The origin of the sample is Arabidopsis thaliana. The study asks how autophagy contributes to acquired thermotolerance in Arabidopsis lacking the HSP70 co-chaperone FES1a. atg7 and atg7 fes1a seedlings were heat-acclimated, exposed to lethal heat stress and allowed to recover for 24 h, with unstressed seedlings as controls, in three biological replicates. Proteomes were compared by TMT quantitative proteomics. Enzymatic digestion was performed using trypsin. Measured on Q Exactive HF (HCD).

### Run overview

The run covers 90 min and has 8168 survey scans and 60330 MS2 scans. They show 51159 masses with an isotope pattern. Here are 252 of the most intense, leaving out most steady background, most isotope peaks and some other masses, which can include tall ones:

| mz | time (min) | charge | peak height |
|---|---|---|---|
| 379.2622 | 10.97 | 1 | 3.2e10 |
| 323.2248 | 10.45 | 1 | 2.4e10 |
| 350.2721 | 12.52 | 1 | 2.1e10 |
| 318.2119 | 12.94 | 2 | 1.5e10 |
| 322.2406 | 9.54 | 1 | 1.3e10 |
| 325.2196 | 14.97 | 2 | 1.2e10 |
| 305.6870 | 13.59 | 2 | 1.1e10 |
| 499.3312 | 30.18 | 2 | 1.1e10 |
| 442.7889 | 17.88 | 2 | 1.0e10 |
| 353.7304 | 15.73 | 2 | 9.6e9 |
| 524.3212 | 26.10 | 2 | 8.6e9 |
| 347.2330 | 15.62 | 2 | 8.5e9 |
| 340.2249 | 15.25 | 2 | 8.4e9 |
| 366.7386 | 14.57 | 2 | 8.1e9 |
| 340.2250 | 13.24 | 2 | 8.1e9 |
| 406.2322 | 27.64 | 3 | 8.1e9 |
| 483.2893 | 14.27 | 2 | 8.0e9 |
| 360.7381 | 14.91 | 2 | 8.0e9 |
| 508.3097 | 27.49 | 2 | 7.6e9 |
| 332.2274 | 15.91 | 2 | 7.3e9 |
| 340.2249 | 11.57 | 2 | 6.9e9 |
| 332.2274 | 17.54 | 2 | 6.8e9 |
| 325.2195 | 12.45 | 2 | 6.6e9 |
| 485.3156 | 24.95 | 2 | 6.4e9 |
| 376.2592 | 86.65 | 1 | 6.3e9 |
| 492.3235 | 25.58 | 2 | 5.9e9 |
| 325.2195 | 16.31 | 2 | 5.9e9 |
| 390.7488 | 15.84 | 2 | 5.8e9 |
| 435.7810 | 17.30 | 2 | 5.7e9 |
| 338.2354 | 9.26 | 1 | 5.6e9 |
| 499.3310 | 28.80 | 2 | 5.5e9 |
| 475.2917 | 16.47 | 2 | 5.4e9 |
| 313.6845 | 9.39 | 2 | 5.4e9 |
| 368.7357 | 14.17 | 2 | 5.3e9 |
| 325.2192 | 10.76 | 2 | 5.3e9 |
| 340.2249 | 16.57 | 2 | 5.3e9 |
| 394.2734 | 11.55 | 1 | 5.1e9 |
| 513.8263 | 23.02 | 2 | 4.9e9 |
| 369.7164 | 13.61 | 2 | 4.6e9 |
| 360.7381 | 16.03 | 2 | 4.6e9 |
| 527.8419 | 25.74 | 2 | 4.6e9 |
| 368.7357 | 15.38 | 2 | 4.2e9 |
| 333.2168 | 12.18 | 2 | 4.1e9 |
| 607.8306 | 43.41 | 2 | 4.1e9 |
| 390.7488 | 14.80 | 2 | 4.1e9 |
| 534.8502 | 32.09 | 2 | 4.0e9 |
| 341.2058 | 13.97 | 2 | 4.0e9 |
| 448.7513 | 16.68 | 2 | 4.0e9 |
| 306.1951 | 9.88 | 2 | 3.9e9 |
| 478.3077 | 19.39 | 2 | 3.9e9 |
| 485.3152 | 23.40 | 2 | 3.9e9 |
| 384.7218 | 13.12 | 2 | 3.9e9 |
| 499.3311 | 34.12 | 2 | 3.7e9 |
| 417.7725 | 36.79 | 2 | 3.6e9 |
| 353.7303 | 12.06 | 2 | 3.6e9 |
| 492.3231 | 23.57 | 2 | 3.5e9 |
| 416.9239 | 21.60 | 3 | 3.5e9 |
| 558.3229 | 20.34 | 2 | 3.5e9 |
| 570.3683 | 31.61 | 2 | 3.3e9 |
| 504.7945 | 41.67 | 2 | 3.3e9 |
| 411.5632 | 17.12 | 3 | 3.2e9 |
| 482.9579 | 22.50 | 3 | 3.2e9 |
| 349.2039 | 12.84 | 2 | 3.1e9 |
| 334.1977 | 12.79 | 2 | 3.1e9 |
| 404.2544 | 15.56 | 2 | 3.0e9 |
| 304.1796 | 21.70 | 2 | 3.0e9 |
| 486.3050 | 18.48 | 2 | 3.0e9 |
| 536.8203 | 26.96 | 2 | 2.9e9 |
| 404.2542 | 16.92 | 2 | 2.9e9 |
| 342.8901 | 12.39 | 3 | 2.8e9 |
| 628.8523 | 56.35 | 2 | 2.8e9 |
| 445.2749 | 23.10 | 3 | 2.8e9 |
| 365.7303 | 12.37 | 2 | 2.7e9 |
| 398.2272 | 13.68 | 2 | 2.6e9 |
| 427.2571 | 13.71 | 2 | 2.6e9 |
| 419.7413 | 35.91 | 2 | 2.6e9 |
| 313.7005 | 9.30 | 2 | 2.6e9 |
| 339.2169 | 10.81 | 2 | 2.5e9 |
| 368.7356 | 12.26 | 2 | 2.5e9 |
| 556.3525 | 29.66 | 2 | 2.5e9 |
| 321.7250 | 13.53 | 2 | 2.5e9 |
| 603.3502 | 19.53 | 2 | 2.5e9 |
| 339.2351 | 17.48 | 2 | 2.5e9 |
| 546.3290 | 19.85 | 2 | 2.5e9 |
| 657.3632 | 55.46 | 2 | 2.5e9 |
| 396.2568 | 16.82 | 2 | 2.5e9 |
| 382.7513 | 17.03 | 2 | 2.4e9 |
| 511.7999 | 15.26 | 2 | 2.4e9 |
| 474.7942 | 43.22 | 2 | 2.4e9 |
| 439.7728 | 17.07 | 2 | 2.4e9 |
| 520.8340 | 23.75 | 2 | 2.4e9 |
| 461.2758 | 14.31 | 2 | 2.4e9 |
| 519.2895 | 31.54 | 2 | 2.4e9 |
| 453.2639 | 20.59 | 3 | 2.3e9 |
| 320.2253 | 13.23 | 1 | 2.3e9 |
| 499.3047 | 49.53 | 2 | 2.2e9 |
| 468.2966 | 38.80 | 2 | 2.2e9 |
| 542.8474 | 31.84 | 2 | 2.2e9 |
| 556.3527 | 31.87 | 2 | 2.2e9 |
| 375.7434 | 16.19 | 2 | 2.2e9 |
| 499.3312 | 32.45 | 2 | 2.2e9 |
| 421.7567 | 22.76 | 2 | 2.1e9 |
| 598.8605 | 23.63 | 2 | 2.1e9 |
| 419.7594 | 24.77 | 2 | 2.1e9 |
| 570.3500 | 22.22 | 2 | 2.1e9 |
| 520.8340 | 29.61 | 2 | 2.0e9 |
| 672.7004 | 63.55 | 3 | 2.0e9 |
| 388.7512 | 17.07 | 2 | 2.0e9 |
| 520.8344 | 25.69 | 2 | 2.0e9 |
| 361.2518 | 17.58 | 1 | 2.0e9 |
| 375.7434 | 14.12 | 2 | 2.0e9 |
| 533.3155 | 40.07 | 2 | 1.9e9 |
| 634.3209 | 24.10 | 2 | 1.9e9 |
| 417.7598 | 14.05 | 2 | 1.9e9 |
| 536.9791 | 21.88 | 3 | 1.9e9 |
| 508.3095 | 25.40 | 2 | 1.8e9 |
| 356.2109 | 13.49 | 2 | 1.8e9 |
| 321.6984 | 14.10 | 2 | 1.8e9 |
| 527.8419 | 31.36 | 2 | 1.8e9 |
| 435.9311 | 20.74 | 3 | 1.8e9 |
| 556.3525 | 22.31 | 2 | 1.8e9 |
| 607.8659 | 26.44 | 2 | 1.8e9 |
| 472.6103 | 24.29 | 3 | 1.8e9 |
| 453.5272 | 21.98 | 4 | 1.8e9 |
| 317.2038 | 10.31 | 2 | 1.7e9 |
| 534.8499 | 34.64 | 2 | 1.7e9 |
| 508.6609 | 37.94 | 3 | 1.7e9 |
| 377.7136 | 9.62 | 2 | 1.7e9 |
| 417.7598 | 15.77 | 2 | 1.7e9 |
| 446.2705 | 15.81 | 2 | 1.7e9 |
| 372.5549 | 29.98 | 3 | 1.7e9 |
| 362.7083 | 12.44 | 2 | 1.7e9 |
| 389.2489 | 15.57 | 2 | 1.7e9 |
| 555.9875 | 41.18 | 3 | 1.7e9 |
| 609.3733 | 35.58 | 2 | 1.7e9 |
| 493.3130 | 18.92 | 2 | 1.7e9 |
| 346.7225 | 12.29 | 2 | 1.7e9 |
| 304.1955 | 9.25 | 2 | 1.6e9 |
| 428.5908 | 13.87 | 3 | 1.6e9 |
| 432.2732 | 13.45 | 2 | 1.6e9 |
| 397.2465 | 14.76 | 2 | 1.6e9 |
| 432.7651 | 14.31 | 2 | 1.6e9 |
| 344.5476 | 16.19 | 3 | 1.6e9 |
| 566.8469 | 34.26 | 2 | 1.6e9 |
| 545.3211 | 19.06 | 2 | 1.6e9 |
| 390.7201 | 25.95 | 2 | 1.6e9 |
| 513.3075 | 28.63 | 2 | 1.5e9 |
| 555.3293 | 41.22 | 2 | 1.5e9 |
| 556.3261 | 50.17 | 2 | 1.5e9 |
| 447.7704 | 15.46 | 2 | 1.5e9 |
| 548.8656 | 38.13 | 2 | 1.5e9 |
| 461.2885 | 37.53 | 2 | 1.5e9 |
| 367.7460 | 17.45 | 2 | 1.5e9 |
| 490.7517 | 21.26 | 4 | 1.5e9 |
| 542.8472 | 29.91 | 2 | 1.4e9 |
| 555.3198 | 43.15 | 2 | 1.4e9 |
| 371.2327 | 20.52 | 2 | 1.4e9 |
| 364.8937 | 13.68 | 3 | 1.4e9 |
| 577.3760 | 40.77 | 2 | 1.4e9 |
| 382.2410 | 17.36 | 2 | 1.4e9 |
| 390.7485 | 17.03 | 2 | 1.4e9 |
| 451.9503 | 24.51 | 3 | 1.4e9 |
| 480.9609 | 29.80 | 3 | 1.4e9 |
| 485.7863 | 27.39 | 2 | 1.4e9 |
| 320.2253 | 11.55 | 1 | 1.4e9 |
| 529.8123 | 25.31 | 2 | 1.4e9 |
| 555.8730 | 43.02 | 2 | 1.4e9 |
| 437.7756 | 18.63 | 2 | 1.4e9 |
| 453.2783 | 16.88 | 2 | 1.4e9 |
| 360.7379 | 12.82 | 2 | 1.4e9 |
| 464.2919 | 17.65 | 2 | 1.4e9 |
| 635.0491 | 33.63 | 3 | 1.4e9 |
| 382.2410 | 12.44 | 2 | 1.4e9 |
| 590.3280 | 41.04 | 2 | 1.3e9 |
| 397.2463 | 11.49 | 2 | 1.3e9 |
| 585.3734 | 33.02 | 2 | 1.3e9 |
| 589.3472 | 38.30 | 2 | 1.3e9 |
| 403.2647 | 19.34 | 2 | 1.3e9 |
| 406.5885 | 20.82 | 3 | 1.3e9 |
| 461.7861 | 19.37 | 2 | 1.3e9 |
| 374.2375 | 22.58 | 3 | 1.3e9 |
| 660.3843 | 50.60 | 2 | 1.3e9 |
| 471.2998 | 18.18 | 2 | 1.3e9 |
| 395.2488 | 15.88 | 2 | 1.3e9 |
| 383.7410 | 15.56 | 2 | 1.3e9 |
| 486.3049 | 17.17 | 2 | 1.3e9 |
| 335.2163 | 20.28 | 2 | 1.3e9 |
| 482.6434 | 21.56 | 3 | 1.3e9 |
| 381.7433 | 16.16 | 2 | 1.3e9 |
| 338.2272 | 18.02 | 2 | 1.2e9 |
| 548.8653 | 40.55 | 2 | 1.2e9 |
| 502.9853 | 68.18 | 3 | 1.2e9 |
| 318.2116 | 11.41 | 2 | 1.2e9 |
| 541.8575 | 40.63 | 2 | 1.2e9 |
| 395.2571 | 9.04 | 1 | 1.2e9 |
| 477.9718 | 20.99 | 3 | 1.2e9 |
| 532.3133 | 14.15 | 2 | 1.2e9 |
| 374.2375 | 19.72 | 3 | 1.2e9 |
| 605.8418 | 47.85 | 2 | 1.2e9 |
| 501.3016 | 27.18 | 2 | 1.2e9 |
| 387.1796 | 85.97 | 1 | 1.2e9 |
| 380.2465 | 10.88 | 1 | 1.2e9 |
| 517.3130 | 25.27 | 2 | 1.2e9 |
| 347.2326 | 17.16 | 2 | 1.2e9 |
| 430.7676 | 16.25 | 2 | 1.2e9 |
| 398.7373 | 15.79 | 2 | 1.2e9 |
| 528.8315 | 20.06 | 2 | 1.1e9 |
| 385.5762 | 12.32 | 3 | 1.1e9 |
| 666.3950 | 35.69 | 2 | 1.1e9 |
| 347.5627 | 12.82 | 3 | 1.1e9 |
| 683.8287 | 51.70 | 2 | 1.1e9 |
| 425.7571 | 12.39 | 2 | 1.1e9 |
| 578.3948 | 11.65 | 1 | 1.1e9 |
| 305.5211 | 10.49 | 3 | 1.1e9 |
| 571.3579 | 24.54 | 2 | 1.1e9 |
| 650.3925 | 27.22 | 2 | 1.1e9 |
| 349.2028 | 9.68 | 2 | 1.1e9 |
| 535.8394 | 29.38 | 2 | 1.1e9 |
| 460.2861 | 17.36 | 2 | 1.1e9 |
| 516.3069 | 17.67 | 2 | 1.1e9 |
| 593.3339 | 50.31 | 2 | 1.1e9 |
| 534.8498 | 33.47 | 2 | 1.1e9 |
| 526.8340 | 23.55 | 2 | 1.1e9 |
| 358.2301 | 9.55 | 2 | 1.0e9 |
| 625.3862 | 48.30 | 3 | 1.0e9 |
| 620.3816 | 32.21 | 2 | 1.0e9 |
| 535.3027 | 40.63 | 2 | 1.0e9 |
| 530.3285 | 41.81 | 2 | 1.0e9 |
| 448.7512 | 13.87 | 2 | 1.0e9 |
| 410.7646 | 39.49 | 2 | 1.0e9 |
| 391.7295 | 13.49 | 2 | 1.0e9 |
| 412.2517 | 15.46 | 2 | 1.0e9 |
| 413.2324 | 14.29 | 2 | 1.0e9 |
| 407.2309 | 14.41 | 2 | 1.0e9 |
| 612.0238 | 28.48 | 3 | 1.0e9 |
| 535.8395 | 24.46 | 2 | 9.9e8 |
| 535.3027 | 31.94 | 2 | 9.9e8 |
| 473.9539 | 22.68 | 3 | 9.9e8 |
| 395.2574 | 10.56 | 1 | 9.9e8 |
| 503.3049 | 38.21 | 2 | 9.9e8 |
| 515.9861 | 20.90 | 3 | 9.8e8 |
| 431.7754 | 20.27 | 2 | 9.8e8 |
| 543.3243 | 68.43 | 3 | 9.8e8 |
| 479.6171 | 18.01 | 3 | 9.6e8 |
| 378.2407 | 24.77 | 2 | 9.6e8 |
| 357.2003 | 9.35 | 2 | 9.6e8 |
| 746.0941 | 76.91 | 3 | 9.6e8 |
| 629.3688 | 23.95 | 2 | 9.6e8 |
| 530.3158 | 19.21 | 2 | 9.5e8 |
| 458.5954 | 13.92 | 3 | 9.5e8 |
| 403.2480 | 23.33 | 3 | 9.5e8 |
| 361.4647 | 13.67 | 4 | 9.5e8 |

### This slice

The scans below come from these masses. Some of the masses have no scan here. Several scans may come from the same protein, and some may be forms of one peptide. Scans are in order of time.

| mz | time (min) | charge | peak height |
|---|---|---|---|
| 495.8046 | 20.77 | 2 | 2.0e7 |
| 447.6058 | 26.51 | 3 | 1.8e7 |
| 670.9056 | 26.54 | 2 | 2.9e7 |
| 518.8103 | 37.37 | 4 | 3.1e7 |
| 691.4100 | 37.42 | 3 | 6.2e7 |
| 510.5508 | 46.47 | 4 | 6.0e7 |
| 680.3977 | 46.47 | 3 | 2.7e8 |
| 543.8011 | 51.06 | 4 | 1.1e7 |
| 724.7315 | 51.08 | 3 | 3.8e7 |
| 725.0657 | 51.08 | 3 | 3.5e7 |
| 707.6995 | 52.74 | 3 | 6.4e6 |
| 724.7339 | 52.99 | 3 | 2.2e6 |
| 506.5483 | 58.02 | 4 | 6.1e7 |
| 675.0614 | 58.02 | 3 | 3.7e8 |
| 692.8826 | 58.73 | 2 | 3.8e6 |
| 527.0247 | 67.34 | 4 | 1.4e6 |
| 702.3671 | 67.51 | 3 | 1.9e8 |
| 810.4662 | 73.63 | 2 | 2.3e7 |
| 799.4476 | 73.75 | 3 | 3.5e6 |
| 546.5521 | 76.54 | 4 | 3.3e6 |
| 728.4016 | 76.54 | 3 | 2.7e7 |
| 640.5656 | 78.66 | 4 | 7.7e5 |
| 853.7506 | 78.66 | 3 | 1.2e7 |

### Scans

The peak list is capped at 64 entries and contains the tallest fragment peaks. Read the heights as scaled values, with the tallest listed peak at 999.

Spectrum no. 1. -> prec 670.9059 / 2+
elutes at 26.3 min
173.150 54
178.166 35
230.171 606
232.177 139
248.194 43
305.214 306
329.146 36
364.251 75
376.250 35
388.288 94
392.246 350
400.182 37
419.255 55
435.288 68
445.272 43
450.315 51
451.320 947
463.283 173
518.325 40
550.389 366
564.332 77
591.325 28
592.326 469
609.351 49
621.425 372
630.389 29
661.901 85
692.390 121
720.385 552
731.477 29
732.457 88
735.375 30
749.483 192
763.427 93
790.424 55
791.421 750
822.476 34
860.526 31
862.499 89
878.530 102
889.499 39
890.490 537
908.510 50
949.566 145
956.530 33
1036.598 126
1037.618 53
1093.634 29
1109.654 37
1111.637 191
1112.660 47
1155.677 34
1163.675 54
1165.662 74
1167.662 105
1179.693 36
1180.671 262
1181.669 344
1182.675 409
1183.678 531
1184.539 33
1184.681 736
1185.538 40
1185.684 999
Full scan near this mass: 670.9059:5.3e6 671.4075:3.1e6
Peak assignments: 451.320 y1 +K(tmtpro) | 550.389 y2 +V | 621.425 y3 +A | 749.483 y4 +Q | 878.530 y5 +E | 949.566 y6 +A | 392.246 b1 +(tmtpro)-S | 463.283 b2 +A | 592.326 b3 +E | 720.385 b4 +Q | 791.421 b5 +A | 890.490 b6 +V | 731.477 y4-H2O | 732.457 y4-NH3 | 445.272 b2-H2O | 364.251 a1 | 435.288 a2 | 564.332 a3 | 692.390 a4 | 763.427 a5 | 862.499 a6 | 661.901 precursor-H2O 2+ | 329.146 int(AEQ) | 400.182 int(AEQA) | 305.214 cleaved tag
Top candidate: (tmtpro)-SAEQAVK(tmtpro) (99%)

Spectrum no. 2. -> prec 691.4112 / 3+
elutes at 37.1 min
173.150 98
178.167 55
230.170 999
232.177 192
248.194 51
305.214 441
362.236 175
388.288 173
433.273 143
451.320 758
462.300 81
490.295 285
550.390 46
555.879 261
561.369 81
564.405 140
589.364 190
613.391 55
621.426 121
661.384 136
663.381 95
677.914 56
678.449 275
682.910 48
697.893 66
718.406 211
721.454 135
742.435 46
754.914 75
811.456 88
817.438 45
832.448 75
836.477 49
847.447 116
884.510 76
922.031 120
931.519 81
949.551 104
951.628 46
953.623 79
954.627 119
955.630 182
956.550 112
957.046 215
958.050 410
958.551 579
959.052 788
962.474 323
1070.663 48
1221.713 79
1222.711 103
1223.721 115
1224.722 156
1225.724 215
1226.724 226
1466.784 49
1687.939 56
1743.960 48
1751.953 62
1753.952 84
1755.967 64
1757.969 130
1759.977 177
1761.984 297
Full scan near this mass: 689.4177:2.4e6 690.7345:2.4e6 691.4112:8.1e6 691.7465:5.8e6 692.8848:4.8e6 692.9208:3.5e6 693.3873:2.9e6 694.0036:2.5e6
Peak assignments: 451.320 y1 +K(tmtpro) | 564.405 y2 +I | 621.426 y3 +G | 678.449 y4 +G | 555.879 y5 2+ +K(tmtpro) | 613.391 y6 2+ +D | 677.914 y7 2+ +E | 742.435 y8 2+ +E | 362.236 b1 +(tmtpro)-G | 490.295 b2 +Q | 589.364 b3 +V | 718.406 b4 +E | 847.447 b5 +E | 962.474 b6 +D | 697.893 b7 2+ +K(tmtpro) | 754.914 b9 2+ +GG | 811.456 b10 2+ +I | 462.300 a2 | 561.369 a3 | 305.214 cleaved tag
Top candidate: (tmtpro)-GQVEEDK(tmtpro)GGIK(tmtpro) (99%)

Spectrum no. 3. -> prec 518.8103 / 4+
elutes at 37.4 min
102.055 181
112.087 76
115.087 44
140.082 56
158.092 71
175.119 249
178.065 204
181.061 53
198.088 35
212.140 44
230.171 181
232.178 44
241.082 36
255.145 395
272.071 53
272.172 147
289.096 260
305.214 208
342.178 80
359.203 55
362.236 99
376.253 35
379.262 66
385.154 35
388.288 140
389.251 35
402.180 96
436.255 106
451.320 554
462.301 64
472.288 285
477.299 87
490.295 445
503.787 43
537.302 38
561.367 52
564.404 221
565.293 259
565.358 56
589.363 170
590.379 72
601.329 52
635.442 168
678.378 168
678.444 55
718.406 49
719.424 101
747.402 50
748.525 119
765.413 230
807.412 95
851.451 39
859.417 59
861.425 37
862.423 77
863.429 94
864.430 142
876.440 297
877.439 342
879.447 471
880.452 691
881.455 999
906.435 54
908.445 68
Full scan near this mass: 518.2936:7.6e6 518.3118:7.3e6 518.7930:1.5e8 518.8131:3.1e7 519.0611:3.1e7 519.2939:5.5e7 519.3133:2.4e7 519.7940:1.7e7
The same neutral mass as scan 2, in a different charge state and at about the same time. Recurring here: that scan's b1, b2, b3, b4, y1, y2 and y4.
Peak assignments: 451.320 y1 +K(tmtpro) | 564.404 y2 +I | 678.444 y4 +GG | 362.236 b1 +(tmtpro)-G | 490.295 b2 +Q | 589.363 b3 +V | 718.406 b4 +E | 472.288 b2-H2O | 462.301 a2 | 561.367 a3 | 102.055 E immonium | 305.214 cleaved tag
Top candidate: (tmtpro)-GQVEEDK(tmtpro)GGIK(tmtpro) (99%)

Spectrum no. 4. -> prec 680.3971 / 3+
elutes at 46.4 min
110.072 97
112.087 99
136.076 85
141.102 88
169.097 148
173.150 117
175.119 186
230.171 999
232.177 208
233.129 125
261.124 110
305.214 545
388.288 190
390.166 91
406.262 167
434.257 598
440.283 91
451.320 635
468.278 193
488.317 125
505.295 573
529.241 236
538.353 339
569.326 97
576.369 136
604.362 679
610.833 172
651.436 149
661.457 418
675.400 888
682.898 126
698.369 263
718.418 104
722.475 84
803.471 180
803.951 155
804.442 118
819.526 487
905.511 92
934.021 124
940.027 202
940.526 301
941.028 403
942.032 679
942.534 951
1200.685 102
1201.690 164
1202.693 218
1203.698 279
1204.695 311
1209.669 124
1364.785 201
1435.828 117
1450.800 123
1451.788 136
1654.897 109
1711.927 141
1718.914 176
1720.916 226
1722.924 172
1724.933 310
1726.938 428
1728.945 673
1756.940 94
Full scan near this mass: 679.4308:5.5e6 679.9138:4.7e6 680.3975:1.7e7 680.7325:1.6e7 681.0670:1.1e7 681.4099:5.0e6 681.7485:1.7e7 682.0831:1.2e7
Peak assignments: 451.320 y1 +K(tmtpro) | 538.353 y2 +S | 651.436 y3 +L | 722.475 y4 +A | 819.526 y5 +P | 488.317 y6 2+ +R | 1364.785 y9 +PYE | 682.898 y9 2+ | 1435.828 y10 +A | 718.418 y10 2+ | 803.471 y12 2+ +AV | 434.257 b1 +(tmtpro)-E | 505.295 b2 +A | 604.362 b3 +V | 675.400 b4 +A | 610.833 b8 2+ | 406.262 a1 | 576.369 a3 | 390.166 int(PYE) | 112.087 R-NH3 immonium | 136.076 Y immonium | 305.214 cleaved tag
Top candidate: (tmtpro)-EAVAPYERPALSK(tmtpro) (99%)

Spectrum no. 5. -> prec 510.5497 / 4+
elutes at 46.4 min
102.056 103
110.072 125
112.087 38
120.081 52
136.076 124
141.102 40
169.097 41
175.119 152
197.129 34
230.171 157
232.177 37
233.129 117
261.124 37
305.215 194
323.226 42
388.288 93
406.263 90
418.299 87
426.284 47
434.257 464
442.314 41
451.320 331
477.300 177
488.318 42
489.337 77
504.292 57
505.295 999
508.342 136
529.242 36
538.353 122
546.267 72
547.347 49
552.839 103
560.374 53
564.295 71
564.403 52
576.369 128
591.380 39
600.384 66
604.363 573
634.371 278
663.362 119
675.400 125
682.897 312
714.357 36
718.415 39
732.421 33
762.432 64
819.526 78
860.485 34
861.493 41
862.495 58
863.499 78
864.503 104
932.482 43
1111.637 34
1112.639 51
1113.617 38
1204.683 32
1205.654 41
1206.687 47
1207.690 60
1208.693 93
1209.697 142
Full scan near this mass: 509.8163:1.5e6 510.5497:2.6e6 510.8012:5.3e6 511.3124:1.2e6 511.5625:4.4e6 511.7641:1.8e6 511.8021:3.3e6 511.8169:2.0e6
Same neutral mass as scan 4, in a different charge state and at about the same time. Recurring here: scan 4's b3, b4, y1, y2, y5, y6 2+, y9 2+ and y10 2+.
Peak assignments: 451.320 y1 +K(tmtpro) | 538.353 y2 +S | 819.526 y5 +PAL | 488.318 y6 2+ +R | 552.839 y7 2+ +E | 634.371 y8 2+ +Y | 682.897 y9 2+ +P | 718.415 y10 2+ +A | 434.257 b1 +(tmtpro)-E | 505.295 b2 +A | 604.363 b3 +V | 675.400 b4 +A | 406.263 a1 | 477.300 a2 | 576.369 a3 | 141.102 int(AP-CO) | 169.097 int(AP) | 233.129 int(PY-CO) | 261.124 int(PY) | 546.267 int(PYER) | 714.357 int(PYERPA) | 102.056 E immonium | 112.087 R-NH3 immonium | 136.076 Y immonium | 305.215 cleaved tag
Top candidate: (tmtpro)-EAVAPYERPALSK(tmtpro) (99%)

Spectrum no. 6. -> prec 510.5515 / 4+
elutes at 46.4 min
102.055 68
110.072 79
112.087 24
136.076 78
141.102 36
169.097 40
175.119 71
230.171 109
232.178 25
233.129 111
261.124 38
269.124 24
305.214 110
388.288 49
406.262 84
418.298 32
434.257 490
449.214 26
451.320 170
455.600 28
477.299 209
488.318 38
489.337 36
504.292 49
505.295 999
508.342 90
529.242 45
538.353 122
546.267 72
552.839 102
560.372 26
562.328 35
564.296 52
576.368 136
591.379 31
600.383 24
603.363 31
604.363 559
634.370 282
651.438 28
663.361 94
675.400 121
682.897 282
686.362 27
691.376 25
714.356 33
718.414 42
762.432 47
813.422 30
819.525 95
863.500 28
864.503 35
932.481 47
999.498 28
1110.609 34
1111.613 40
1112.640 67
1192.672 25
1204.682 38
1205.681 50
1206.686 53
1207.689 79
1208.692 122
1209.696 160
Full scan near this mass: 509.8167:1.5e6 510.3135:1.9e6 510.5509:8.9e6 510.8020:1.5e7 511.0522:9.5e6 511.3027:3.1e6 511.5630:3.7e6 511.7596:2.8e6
The same precursor as scan 5 and at about the same time. Recurring here: that scan's y1, y2, y5, y6 2+, y7 2+, y8 2+, y9 2+ and y10 2+.
Peak assignments: 451.320 y1 +K(tmtpro) | 538.353 y2 +S | 651.438 y3 +L | 819.525 y5 +PA | 488.318 y6 2+ +R | 552.839 y7 2+ +E | 634.370 y8 2+ +Y | 682.897 y9 2+ +P | 455.600 y9 3+ | 718.414 y10 2+ +A | 434.257 b1 +(tmtpro)-E | 505.295 b2 +A | 604.363 b3 +V | 675.400 b4 +A | 686.362 b10-NH3 2+ | 406.262 a1 | 477.299 a2 | 576.368 a3 | 141.102 int(AP-CO) | 169.097 int(AP) | 233.129 int(PY-CO) | 261.124 int(PY) | 449.214 int(YER) | 546.267 int(PYER) | 714.356 int(PYERPA) | 102.055 E immonium | 112.087 R-NH3 immonium | 136.076 Y immonium | 305.214 cleaved tag
Top candidate: (tmtpro)-EAVAPYERPALSK(tmtpro) (99%)

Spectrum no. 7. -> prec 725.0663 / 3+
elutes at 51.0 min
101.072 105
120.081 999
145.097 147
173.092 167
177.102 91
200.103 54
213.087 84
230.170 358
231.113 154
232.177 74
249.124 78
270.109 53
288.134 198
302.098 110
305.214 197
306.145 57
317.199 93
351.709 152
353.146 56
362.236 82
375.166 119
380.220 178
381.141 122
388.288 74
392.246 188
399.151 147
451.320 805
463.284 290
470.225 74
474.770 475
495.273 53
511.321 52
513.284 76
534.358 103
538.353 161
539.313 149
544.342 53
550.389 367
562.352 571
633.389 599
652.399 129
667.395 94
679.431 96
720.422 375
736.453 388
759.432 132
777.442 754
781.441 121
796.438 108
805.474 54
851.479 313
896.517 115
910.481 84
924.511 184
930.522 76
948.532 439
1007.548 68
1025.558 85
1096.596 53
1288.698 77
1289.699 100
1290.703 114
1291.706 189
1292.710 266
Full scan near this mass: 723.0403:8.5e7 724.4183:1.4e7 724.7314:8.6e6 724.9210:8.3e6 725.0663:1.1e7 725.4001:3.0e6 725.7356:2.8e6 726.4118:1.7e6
Peak assignments: 451.320 y1 +K(tmtpro) | 550.389 y2 +V | 679.431 y3 +E | 736.453 y4 +G | 851.479 y5 +N(deam) | 948.532 y6 +P | 474.770 y6 2+ | 362.236 b1 +(tmtpro)-G | 463.284 b2 +T | 562.352 b3 +V | 633.389 b4 +A | 720.422 b5 +S | 777.442 b6 +G | 924.511 b7 +F | 1025.558 b8 +T | 1096.596 b9 +A | 930.522 y6-H2O | 544.342 b3-H2O | 759.432 b6-H2O | 1007.548 b8-H2O | 534.358 a3 | 896.517 a7 | 145.097 int(TA-CO) | 173.092 int(TA) | 200.103 int(AQ) | 213.087 int(PN(deam)) | 231.113 int(FT-H2O) | 249.124 int(FT) | 270.109 int(PN(deam)G) | 288.134 int(GFT-H2O) | 302.098 int(N(deam)GE) | 306.145 int(GFT) | 399.151 int(PN(deam)GE) | 101.072 Q immonium | 120.081 F immonium | 305.214 cleaved tag
Top candidate: (tmtpro)-GTVASGFTAQPN(deam)GEVK(tmtpro) with an M+1 precursor (90%)

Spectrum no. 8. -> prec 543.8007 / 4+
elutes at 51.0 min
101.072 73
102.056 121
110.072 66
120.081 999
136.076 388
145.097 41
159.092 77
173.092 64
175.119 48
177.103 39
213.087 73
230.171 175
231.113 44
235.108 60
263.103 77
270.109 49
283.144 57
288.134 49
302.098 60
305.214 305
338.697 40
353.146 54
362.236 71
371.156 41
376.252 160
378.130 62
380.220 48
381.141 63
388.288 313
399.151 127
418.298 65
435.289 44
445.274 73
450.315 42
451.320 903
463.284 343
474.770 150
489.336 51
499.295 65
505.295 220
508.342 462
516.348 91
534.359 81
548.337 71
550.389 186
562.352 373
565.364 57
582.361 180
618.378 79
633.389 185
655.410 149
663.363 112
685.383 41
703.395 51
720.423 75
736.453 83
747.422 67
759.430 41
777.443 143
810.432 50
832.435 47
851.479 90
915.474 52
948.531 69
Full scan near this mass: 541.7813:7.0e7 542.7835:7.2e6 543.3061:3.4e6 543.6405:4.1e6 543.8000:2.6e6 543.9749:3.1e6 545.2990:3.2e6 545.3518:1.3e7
Peak assignments: 451.320 y1 +K(tmtpro) | 550.389 y2 +V | 736.453 y4 +GE | 851.479 y5 +N(deam) | 948.531 y6 +P | 474.770 y6 2+ | 362.236 b1 +(tmtpro)-G | 463.284 b2 +T | 562.352 b3 +V | 633.389 b4 +A | 720.423 b5 +S | 777.443 b6 +G | 445.274 b2-H2O | 759.430 b6-H2O | 435.289 a2 | 534.359 a3 | 145.097 int(TA-CO) | 173.092 int(TA) | 213.087 int(PN(deam)) | 270.109 int(PN(deam)G) | 302.098 int(N(deam)GE) | 399.151 int(PN(deam)GE) | 101.072 Q immonium | 102.056 E immonium | 120.081 F immonium | 305.214 cleaved tag
Top candidate: (tmtpro)-GTVASGFTAQPN(deam)GEVK(tmtpro) (90%)

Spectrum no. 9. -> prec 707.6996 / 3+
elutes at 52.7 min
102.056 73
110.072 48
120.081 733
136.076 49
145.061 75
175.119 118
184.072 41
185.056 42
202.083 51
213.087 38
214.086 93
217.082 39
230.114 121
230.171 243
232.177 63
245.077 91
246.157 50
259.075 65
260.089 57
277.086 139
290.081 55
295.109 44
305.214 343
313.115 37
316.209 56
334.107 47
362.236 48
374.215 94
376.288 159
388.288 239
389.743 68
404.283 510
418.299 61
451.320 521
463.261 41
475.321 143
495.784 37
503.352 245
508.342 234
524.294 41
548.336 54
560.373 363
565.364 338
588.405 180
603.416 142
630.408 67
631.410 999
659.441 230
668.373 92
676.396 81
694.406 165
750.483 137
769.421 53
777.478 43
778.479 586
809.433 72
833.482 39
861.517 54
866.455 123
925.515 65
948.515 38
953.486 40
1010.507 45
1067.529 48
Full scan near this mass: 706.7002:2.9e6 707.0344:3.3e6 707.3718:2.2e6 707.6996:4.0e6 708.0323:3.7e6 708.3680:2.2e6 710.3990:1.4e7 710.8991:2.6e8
Peak assignments: 451.320 y1 +K(tmtpro) | 565.364 y2 +N | 694.406 y3 +E | 809.433 y4 +D | 866.455 y5 +G | 953.486 y6 +S | 1010.507 y7 +G | 1067.529 y8 +G | 404.283 b1 +(tmtpro)-V | 503.352 b2 +V | 560.373 b3 +G | 631.410 b4 +A | 778.479 b5 +F | 925.515 b6 +M(ox) | 548.336 y2-NH3 | 676.396 y3-H2O | 861.517 b6-CH4SO | 376.288 a1 | 603.416 a4 | 750.483 a5 | 145.061 int(GS) | 184.072 int(GGS-H2O) | 202.083 int(GGS) | 217.082 int(DE-CO) | 245.077 int(DE) | 259.075 int(M(ox)E-H2O) | 260.089 int(SGD) | 277.086 int(M(ox)E) | 295.109 int(FM(ox)) | 334.107 int(M(ox)EG) | 102.056 E immonium | 120.081 F immonium | 305.214 cleaved tag
Top candidate: (tmtpro)-VVGAFM(ox)EGGSGDENK(tmtpro) (99%)

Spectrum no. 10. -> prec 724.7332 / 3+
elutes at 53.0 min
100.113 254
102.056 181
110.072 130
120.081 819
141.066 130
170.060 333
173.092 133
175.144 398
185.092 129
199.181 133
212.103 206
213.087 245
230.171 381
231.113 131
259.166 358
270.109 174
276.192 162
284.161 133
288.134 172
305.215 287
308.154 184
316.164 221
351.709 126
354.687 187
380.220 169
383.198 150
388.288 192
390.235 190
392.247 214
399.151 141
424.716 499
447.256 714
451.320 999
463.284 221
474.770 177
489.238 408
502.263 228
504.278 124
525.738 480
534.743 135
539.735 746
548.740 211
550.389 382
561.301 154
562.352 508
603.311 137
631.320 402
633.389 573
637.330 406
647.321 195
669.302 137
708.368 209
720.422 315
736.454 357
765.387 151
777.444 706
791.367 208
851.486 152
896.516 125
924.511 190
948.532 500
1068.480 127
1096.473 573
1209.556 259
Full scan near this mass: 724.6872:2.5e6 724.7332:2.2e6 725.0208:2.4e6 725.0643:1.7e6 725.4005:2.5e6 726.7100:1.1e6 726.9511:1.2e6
Same neutral mass as scan 8, at another charge, but 2 min later. Shared peaks include scan 8's b5, b6, y1, y2, y4, y5, y6 and y6 2+.
Peak assignments: 451.320 y1 +K(tmtpro) | 550.389 y2 +V | 736.454 y4 +GE | 851.486 y5 +N(deam) | 948.532 y6 +P | 474.770 y6 2+ | 463.284 b2 +(tmtpro)-GT | 562.352 b3 +V | 633.389 b4 +A | 720.422 b5 +S | 777.444 b6 +G | 924.511 b7 +F | 896.516 a7 | 270.109 int(PN(deam)G) | 399.151 int(PN(deam)GE) | 102.056 E immonium | 120.081 F immonium | 305.215 cleaved tag
Top candidate: (tmtpro)-GTVASGFTAQPN(deam)GEVK(tmtpro) (90%)

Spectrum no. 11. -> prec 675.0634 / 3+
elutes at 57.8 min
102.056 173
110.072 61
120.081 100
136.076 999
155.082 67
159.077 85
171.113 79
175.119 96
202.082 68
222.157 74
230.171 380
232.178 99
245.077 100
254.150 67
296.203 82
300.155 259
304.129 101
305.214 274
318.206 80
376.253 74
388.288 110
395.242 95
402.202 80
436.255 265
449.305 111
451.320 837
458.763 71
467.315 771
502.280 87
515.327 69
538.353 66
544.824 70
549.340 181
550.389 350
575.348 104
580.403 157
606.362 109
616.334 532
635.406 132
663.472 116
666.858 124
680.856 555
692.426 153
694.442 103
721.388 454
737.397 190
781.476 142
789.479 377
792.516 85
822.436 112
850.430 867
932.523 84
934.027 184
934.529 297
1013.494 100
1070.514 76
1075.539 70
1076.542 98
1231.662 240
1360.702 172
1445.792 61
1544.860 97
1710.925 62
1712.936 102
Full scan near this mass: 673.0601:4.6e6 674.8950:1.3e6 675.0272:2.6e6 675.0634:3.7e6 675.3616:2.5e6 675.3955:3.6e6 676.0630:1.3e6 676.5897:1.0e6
Peak assignments: 451.320 y1 +K(tmtpro) | 550.389 y2 +V | 663.472 y3 +L | 792.516 y4 +E | 376.253 b1 +(tmtpro)-A | 458.763 b6 2+ | 502.280 b7 2+ +S | 1231.662 b9 +LD | 616.334 b9 2+ | 1360.702 b10 +E | 680.856 b10 2+ | 737.397 b11 2+ +L | 515.327 b2-NH3 | 102.056 E immonium | 305.214 cleaved tag
Top candidate: (tmtpro)-ARPSAESLDELVK(tmtpro) (99%)

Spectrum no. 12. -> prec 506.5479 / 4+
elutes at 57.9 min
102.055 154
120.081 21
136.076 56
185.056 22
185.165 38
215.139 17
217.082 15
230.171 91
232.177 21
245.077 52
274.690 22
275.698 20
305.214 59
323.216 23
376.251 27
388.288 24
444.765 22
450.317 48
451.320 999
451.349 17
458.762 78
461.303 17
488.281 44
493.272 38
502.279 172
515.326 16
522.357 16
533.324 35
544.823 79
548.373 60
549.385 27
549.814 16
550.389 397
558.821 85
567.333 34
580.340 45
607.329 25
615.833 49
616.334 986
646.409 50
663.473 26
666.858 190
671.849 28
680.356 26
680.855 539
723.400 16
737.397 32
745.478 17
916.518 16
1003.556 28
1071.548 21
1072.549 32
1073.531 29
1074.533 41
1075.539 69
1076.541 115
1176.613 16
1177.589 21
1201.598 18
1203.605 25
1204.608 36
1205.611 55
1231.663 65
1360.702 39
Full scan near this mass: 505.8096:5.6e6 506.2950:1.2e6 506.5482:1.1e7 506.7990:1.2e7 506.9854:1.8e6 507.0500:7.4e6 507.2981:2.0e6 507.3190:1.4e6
Same neutral mass as scan 11, in a different charge state and at about the same time. Shared peaks include scan 11's b9, b9 2+, b10, b10 2+, b11 2+, y1, y2 and y3.
Peak assignments: 451.320 y1 +K(tmtpro) | 550.389 y2 +V | 275.698 y2 2+ | 663.473 y3 +L | 376.251 b1 +(tmtpro)-A | 916.518 b6 | 458.762 b6 2+ | 1003.556 b7 +S | 502.279 b7 2+ | 558.821 b8 2+ +L | 1231.663 b9 +D | 616.334 b9 2+ | 1360.702 b10 +E | 680.855 b10 2+ | 737.397 b11 2+ +L | 515.326 b2-NH3 | 493.272 b7-H2O 2+ | 549.814 b8-H2O 2+ | 607.329 b9-H2O 2+ | 671.849 b10-H2O 2+ | 217.082 int(ES) | 245.077 int(DE) | 102.055 E immonium | 305.214 cleaved tag
Top candidate: (tmtpro)-ARPSAESLDELVK(tmtpro) (99%)

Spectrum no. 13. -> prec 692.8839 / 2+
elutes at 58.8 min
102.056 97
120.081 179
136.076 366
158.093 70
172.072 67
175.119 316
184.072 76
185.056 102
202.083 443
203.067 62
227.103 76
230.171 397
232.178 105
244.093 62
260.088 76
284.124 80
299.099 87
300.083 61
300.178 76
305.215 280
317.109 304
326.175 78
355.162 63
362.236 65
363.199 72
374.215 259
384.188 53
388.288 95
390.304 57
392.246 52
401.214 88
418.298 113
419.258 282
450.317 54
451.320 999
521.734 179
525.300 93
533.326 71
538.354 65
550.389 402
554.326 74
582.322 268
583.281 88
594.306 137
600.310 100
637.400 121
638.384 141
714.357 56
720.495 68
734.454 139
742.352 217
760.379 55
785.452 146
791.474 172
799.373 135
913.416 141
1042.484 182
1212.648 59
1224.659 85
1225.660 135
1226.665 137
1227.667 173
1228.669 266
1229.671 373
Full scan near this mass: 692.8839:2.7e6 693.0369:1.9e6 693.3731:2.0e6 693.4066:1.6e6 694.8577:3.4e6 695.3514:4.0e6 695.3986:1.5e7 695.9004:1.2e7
Peak assignments: 175.119 y1 +R | 374.215 y4 +GAA | 600.310 y6 +PE | 362.236 b1 +(tmtpro)-G | 525.300 b2 +Y | 638.384 b3 +L | 785.452 b4 +F | 158.093 y1-NH3 | 583.281 y6-NH3 | 102.056 E immonium | 120.081 F immonium | 136.076 Y immonium | 305.215 cleaved tag
Top candidate: (tmtpro)-GYLFPEGAAR (99%)

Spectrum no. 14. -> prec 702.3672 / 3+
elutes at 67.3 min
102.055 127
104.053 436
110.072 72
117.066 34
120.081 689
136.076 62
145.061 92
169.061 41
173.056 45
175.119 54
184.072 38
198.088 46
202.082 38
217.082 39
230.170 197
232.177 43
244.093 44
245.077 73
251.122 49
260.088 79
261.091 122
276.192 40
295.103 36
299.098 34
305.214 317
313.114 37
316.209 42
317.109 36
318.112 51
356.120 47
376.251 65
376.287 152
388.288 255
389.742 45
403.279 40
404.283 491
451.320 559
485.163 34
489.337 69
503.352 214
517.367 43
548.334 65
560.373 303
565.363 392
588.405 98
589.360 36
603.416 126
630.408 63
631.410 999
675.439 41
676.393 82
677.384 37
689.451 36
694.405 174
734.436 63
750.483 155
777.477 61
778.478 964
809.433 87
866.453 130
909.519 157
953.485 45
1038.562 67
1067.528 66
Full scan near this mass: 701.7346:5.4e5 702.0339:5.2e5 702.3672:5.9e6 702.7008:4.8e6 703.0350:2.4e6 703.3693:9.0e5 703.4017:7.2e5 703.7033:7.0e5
Compared with scan 9, this peptide measures about 16.00 Da lighter. The peaks in common include scan 9's b5, y1, y2, y3, y4, y5, y6 and y8. Shifted by that mass: scan 9's b6 to 909.519.
Peak assignments: 451.320 y1 +K(tmtpro) | 565.363 y2 +N | 694.405 y3 +E | 809.433 y4 +D | 866.453 y5 +G | 953.485 y6 +S | 1067.528 y8 +GG | 404.283 b1 +(tmtpro)-V | 503.352 b2 +V | 560.373 b3 +G | 631.410 b4 +A | 778.478 b5 +F | 909.519 b6 +M | 1038.562 b7 +E | 548.334 y2-NH3 | 676.393 y3-H2O | 677.384 y3-NH3 | 376.287 a1 | 603.416 a4 | 750.483 a5 | 117.066 int(GS-CO) | 145.061 int(GS) | 173.056 int(GD) | 184.072 int(GGS-H2O) | 202.082 int(GGS) | 217.082 int(DE-CO) | 244.093 int(EN) | 245.077 int(DE) | 260.088 int(SGD) | 261.091 int(ME) | 317.109 int(GSGD) | 318.112 int(MEG) | 102.055 E immonium | 104.053 M immonium | 120.081 F immonium | 305.214 cleaved tag
Top candidate: (tmtpro)-VVGAFMEGGSGDENK(tmtpro) (99%)

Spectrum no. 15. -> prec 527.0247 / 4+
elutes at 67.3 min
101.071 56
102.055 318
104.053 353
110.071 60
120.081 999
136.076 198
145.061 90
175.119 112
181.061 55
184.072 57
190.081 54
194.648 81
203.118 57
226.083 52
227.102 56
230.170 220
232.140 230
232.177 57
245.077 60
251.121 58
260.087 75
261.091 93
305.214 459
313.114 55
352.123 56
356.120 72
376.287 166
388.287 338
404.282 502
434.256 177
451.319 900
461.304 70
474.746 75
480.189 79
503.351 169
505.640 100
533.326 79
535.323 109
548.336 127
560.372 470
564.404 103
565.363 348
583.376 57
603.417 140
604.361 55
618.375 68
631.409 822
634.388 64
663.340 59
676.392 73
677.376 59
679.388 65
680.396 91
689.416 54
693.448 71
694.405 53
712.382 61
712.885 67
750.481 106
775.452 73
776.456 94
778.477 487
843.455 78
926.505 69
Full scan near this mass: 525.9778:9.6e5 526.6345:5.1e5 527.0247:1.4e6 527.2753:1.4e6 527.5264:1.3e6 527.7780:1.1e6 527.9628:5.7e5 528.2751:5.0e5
The same neutral mass as scan 14, in a different charge state and at about the same time. The peaks in common include scan 14's b1, b2, b3, b4, b5, y1, y2 and y3.
Peak assignments: 451.319 y1 +K(tmtpro) | 565.363 y2 +N | 694.405 y3 +E | 404.282 b1 +(tmtpro)-V | 503.351 b2 +V | 560.372 b3 +G | 631.409 b4 +A | 778.477 b5 +F | 548.336 y2-NH3 | 676.392 y3-H2O | 677.376 y3-NH3 | 376.287 a1 | 603.417 a4 | 750.481 a5 | 145.061 int(GS) | 245.077 int(DE) | 260.087 int(SGD) | 261.091 int(ME) | 102.055 E immonium | 104.053 M immonium | 120.081 F immonium | 305.214 cleaved tag
Top candidate: (tmtpro)-VVGAFMEGGSGDENK(tmtpro) (99%)

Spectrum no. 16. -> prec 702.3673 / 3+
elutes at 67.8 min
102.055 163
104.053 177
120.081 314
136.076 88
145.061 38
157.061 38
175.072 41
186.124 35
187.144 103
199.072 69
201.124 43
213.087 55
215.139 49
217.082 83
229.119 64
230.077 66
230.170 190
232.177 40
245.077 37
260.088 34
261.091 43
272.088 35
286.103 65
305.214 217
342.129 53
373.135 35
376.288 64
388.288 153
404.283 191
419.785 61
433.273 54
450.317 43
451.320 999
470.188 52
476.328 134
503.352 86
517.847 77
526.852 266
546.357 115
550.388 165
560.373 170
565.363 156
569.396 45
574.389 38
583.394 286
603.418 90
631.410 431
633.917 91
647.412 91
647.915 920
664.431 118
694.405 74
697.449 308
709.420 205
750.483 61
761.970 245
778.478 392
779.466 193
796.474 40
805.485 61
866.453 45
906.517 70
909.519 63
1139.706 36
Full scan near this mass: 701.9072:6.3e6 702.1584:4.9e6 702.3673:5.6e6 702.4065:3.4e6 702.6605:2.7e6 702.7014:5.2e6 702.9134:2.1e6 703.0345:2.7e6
Same precursor as scan 14. The peaks in common include that scan's b3, b4, b5, b6, y1, y2, y3 and y5.
Peak assignments: 451.320 y1 +K(tmtpro) | 565.363 y2 +N | 694.405 y3 +E | 866.453 y5 +GD | 404.283 b1 +(tmtpro)-V | 503.352 b2 +V | 560.373 b3 +G | 631.410 b4 +A | 778.478 b5 +F | 909.519 b6 +M | 376.288 a1 | 603.418 a4 | 750.483 a5 | 260.088 int(SGD) | 102.055 E immonium | 104.053 M immonium | 120.081 F immonium | 305.214 cleaved tag
Top candidate: (tmtpro)-VVGAFMEGGSGDENK(tmtpro) (99%)

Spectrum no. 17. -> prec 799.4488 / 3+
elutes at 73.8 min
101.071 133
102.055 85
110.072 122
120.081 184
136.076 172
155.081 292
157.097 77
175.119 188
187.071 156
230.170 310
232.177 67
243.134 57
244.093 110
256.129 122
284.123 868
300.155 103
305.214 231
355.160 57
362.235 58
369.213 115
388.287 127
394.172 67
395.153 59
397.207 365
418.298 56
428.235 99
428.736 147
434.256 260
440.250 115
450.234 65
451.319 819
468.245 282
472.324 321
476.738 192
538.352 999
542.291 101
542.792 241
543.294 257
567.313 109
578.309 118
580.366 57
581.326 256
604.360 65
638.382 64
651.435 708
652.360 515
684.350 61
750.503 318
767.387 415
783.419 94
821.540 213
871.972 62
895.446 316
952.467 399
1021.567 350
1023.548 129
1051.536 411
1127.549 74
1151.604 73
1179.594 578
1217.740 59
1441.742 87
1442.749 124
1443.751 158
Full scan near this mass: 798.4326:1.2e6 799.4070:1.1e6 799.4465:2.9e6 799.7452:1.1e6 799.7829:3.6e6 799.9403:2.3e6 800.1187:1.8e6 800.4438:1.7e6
Peak assignments: 451.319 y1 +K(tmtpro) | 538.352 y2 +S | 651.435 y3 +I | 750.503 y4 +V | 821.540 y5 +A | 1217.740 y9 | 434.256 b1 +(tmtpro)-E | 581.326 b2 +F | 652.360 b3 +A | 767.387 b4 +N(deam) | 895.446 b5 +Q | 952.467 b6 +G | 1051.536 b7 +V | 1179.594 b8 +Q | 1151.604 a8 | 155.081 int(PG) | 157.097 int(GV) | 187.071 int(AN(deam)) | 243.134 int(EL) | 244.093 int(N(deam)Q) | 284.123 int(PGE) | 300.155 int(GEL) | 397.207 int(PGEL) | 468.245 int(PGELA) | 567.313 int(PGELAV) | 101.071 Q immonium | 102.055 E immonium | 120.081 F immonium | 305.214 cleaved tag
Top candidate: (tmtpro)-EFAN(deam)QGVQPGELAVISK(tmtpro) (99%)

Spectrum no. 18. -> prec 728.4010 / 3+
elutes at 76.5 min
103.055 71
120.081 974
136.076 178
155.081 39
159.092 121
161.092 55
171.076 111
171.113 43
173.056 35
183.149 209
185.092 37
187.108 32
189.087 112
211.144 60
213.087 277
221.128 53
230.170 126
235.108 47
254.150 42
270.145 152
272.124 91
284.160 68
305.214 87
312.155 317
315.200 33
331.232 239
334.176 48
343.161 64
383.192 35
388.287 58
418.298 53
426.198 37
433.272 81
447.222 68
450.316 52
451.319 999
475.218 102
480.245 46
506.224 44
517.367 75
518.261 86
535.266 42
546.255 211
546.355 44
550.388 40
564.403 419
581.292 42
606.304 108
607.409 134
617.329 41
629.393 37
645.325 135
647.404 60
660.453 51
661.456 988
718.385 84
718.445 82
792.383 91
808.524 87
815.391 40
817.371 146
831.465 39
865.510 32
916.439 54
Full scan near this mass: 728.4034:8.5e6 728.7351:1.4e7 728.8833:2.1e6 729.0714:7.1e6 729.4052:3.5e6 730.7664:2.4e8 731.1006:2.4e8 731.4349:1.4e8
Peak assignments: 451.319 y1 +K(tmtpro) | 564.403 y2 +L | 661.456 y3 +P | 331.232 y3 2+ | 808.524 y4 +F | 189.087 b2 +TS | 171.076 b2-H2O | 270.145 b3-H2O | 581.292 b6-H2O | 815.391 b8-H2O | 161.092 a2 | 171.113 int(AV) | 173.056 int(GD) | 183.149 int(PL-CO) | 185.092 int(PD-CO) | 187.108 int(SV) | 211.144 int(PL) | 213.087 int(PD) | 235.108 int(YA) | 272.124 int(VGD) | 284.160 int(SVP) | 312.155 int(VPD) | 334.176 int(VYA) | 343.161 int(AVGD) | 475.218 int(PDVY) | 546.255 int(PDVYA) | 645.325 int(PDVYAV) | 120.081 F immonium | 136.076 Y immonium | 305.214 cleaved tag
Top candidate: TSVPDVYAVGDVATFPLK(tmtpro) (85%)

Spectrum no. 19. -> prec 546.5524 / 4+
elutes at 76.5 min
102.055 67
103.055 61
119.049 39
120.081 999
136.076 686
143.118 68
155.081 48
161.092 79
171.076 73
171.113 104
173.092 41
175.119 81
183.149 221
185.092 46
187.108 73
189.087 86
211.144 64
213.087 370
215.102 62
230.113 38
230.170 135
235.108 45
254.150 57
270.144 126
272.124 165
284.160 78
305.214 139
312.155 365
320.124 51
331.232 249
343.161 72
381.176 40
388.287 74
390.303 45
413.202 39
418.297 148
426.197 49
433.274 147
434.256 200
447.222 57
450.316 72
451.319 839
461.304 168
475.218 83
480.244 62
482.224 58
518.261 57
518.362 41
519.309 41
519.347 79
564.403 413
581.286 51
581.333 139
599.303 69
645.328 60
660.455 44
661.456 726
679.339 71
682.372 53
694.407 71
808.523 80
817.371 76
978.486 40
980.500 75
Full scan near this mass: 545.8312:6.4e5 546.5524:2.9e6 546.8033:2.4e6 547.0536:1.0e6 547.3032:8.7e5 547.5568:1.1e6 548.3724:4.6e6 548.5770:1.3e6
The same neutral mass as scan 18, at another charge and at about the same time. The peaks in common include that scan's b2, y1, y2, y3, y3 2+ and y4.
Peak assignments: 451.319 y1 +K(tmtpro) | 564.403 y2 +L | 661.456 y3 +P | 331.232 y3 2+ | 808.523 y4 +F | 189.087 b2 +TS | 599.303 b6 | 171.076 b2-H2O | 270.144 b3-H2O | 482.224 b5-H2O | 581.286 b6-H2O | 161.092 a2 | 143.118 int(AV-CO) | 155.081 int(AT-H2O) | 171.113 int(AV) | 173.092 int(AT) | 183.149 int(PL-CO) | 185.092 int(PD-CO) | 187.108 int(SV) | 211.144 int(PL) | 213.087 int(PD) | 215.102 int(DV) | 235.108 int(YA) | 272.124 int(VGD) | 284.160 int(SVP) | 312.155 int(VPD) | 343.161 int(AVGD) | 475.218 int(PDVY) | 645.328 int(PDVYAV) | 120.081 F immonium | 136.076 Y immonium | 305.214 cleaved tag
Top candidate: TSVPDVYAVGDVATFPLK(tmtpro) (90%)

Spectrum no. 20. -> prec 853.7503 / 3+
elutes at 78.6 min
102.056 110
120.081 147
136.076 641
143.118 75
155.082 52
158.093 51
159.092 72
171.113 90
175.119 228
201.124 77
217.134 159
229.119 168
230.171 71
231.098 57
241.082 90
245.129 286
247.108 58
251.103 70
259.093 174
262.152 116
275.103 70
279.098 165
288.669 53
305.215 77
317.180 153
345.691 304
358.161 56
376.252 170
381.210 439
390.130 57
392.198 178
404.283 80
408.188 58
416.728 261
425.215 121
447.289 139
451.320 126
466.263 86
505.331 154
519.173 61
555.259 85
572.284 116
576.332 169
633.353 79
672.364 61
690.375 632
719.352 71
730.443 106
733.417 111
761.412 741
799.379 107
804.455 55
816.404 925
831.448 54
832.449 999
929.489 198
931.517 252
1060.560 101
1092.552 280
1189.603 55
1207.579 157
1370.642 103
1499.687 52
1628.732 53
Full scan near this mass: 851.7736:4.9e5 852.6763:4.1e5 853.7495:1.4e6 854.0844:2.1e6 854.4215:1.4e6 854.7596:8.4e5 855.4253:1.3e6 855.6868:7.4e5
Peak assignments: 175.119 y1 +R | 262.152 y2 +S | 425.215 y3 +Y | 572.284 y4 +F | 719.352 y5 +F | 816.404 y6 +P | 929.489 y7 +L | 1092.552 y8 +Y | 1207.579 y9 +D | 1370.642 y10 +Y | 1499.687 y11 +E | 1628.732 y12 +E | 376.252 b1 +(tmtpro)-A | 447.289 b2 +A | 576.332 b3 +E | 633.353 b4 +G | 690.375 b5 +G | 761.412 b6 +A | 832.449 b7 +A | 931.517 b8 +V | 1060.560 b9 +E | 1189.603 b10 +E | 158.093 y1-NH3 | 408.188 y3-NH3 | 555.259 y4-NH3 | 799.379 y6-NH3 | 672.364 b5-H2O | 733.417 a6 | 804.455 a7 | 143.118 int(AV-CO) | 171.113 int(AV) | 201.124 int(VE-CO) | 217.134 int(PF-CO) | 229.119 int(VE) | 231.098 int(EE-CO) | 241.082 int(EE-H2O) | 245.129 int(PF) | 251.103 int(YS) | 259.093 int(EE) | 279.098 int(YD) | 358.161 int(VEE) | 392.198 int(PFF) | 102.056 E immonium | 120.081 F immonium | 136.076 Y immonium | 305.215 cleaved tag
Top candidate: (tmtpro)-AAEGGAAVEEYDYLPFFYSR (99%)

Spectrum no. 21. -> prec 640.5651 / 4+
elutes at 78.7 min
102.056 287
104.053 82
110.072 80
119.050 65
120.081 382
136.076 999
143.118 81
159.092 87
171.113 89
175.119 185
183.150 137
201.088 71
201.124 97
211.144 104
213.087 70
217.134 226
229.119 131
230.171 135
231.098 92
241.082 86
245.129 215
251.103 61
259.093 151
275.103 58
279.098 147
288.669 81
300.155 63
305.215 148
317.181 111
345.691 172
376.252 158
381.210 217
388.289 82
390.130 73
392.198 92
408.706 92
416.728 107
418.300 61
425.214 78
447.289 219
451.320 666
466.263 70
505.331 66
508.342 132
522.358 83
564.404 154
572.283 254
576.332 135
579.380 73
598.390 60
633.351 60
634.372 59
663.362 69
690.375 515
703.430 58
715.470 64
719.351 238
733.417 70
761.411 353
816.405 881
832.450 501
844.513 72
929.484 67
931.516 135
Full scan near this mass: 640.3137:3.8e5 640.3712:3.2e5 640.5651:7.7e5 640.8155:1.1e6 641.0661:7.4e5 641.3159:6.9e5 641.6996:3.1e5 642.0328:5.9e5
Same neutral mass as scan 20, in a different charge state and at about the same time. Recurring here: scan 20's b7, b8, y1, y3, y4, y5, y6 and y7.
Peak assignments: 175.119 y1 +R | 425.214 y3 +YS | 572.283 y4 +F | 719.351 y5 +F | 816.405 y6 +P | 408.706 y6 2+ | 929.484 y7 +L | 376.252 b1 +(tmtpro)-A | 447.289 b2 +A | 576.332 b3 +E | 633.351 b4 +G | 690.375 b5 +G | 761.411 b6 +A | 832.450 b7 +A | 931.516 b8 +V | 733.417 a6 | 143.118 int(AV-CO) | 171.113 int(AV) | 183.150 int(LP-CO) | 201.088 int(AE) | 201.124 int(VE-CO) | 211.144 int(LP) | 217.134 int(PF-CO) | 229.119 int(VE) | 231.098 int(EE-CO) | 241.082 int(EE-H2O) | 245.129 int(PF) | 251.103 int(YS) | 259.093 int(EE) | 279.098 int(YD) | 300.155 int(AVE) | 392.198 int(PFF) | 102.056 E immonium | 120.081 F immonium | 136.076 Y immonium | 305.215 cleaved tag
Top candidate: (tmtpro)-AAEGGAAVEEYDYLPFFYSR (99%)

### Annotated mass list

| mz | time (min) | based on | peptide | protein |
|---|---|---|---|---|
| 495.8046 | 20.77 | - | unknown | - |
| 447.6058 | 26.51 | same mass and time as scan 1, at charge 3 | (tmtpro)-SAEQAVK(tmtpro) | MDAR1 (or a close relative) |
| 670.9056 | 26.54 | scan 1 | (tmtpro)-SAEQAVK(tmtpro) | MDAR1 (or a close relative) |
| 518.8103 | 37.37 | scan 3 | (tmtpro)-GQVEEDK(tmtpro)GGIK(tmtpro) | MDAR1 |
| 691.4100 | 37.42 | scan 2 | (tmtpro)-GQVEEDK(tmtpro)GGIK(tmtpro) | MDAR1 |
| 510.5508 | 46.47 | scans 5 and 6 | (tmtpro)-EAVAPYERPALSK(tmtpro) | MDAR1 |
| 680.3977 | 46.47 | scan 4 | (tmtpro)-EAVAPYERPALSK(tmtpro) | MDAR1 |
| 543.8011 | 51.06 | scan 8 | (tmtpro)-GTVASGFTAQPN(deam)GEVK(tmtpro) | MDAR1 |
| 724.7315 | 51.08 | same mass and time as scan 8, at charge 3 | (tmtpro)-GTVASGFTAQPN(deam)GEVK(tmtpro) | MDAR1 |
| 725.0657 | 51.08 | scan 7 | (tmtpro)-GTVASGFTAQPN(deam)GEVK(tmtpro) with an M+1 precursor | MDAR1 |
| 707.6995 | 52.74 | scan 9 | (tmtpro)-VVGAFM(ox)EGGSGDENK(tmtpro) | MDAR1 |
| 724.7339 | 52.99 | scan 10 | (tmtpro)-GTVASGFTAQPN(deam)GEVK(tmtpro) | MDAR1 |
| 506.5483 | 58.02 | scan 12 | (tmtpro)-ARPSAESLDELVK(tmtpro) | MDAR1 |
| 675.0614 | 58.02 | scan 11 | (tmtpro)-ARPSAESLDELVK(tmtpro) | MDAR1 |
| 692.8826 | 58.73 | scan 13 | (tmtpro)-GYLFPEGAAR | MDAR1 |
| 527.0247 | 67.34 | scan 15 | (tmtpro)-VVGAFMEGGSGDENK(tmtpro) | MDAR1 |
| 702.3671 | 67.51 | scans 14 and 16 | (tmtpro)-VVGAFMEGGSGDENK(tmtpro) | MDAR1 |
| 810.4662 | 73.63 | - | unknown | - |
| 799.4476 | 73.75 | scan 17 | (tmtpro)-EFAN(deam)QGVQPGELAVISK(tmtpro) | MDAR1 |
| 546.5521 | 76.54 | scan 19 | TSVPDVYAVGDVATFPLK(tmtpro) | MDAR1 |
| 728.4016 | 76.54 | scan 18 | TSVPDVYAVGDVATFPLK(tmtpro) | MDAR1 |
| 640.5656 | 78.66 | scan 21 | (tmtpro)-AAEGGAAVEEYDYLPFFYSR | MDAR1 |
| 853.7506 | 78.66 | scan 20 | (tmtpro)-AAEGGAAVEEYDYLPFFYSR | MDAR1 |

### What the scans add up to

- Scans 1, 2, 3, 4, 5, 6, 7, 8, 9, 10, 11, 12, 13, 14, 15, 16, 17, 18, 19, 20 and 21: 10 peptides of Monodehydroascorbate reductase 1, peroxisomal (MDAR1, Q9LFA3). These scans cover residues 23-62, 225-240, 270-280, 287-304, 321-327, 331-350, 391-405 and 413-425 of its 434 residues. 1 of the peptides could also come from a close relative.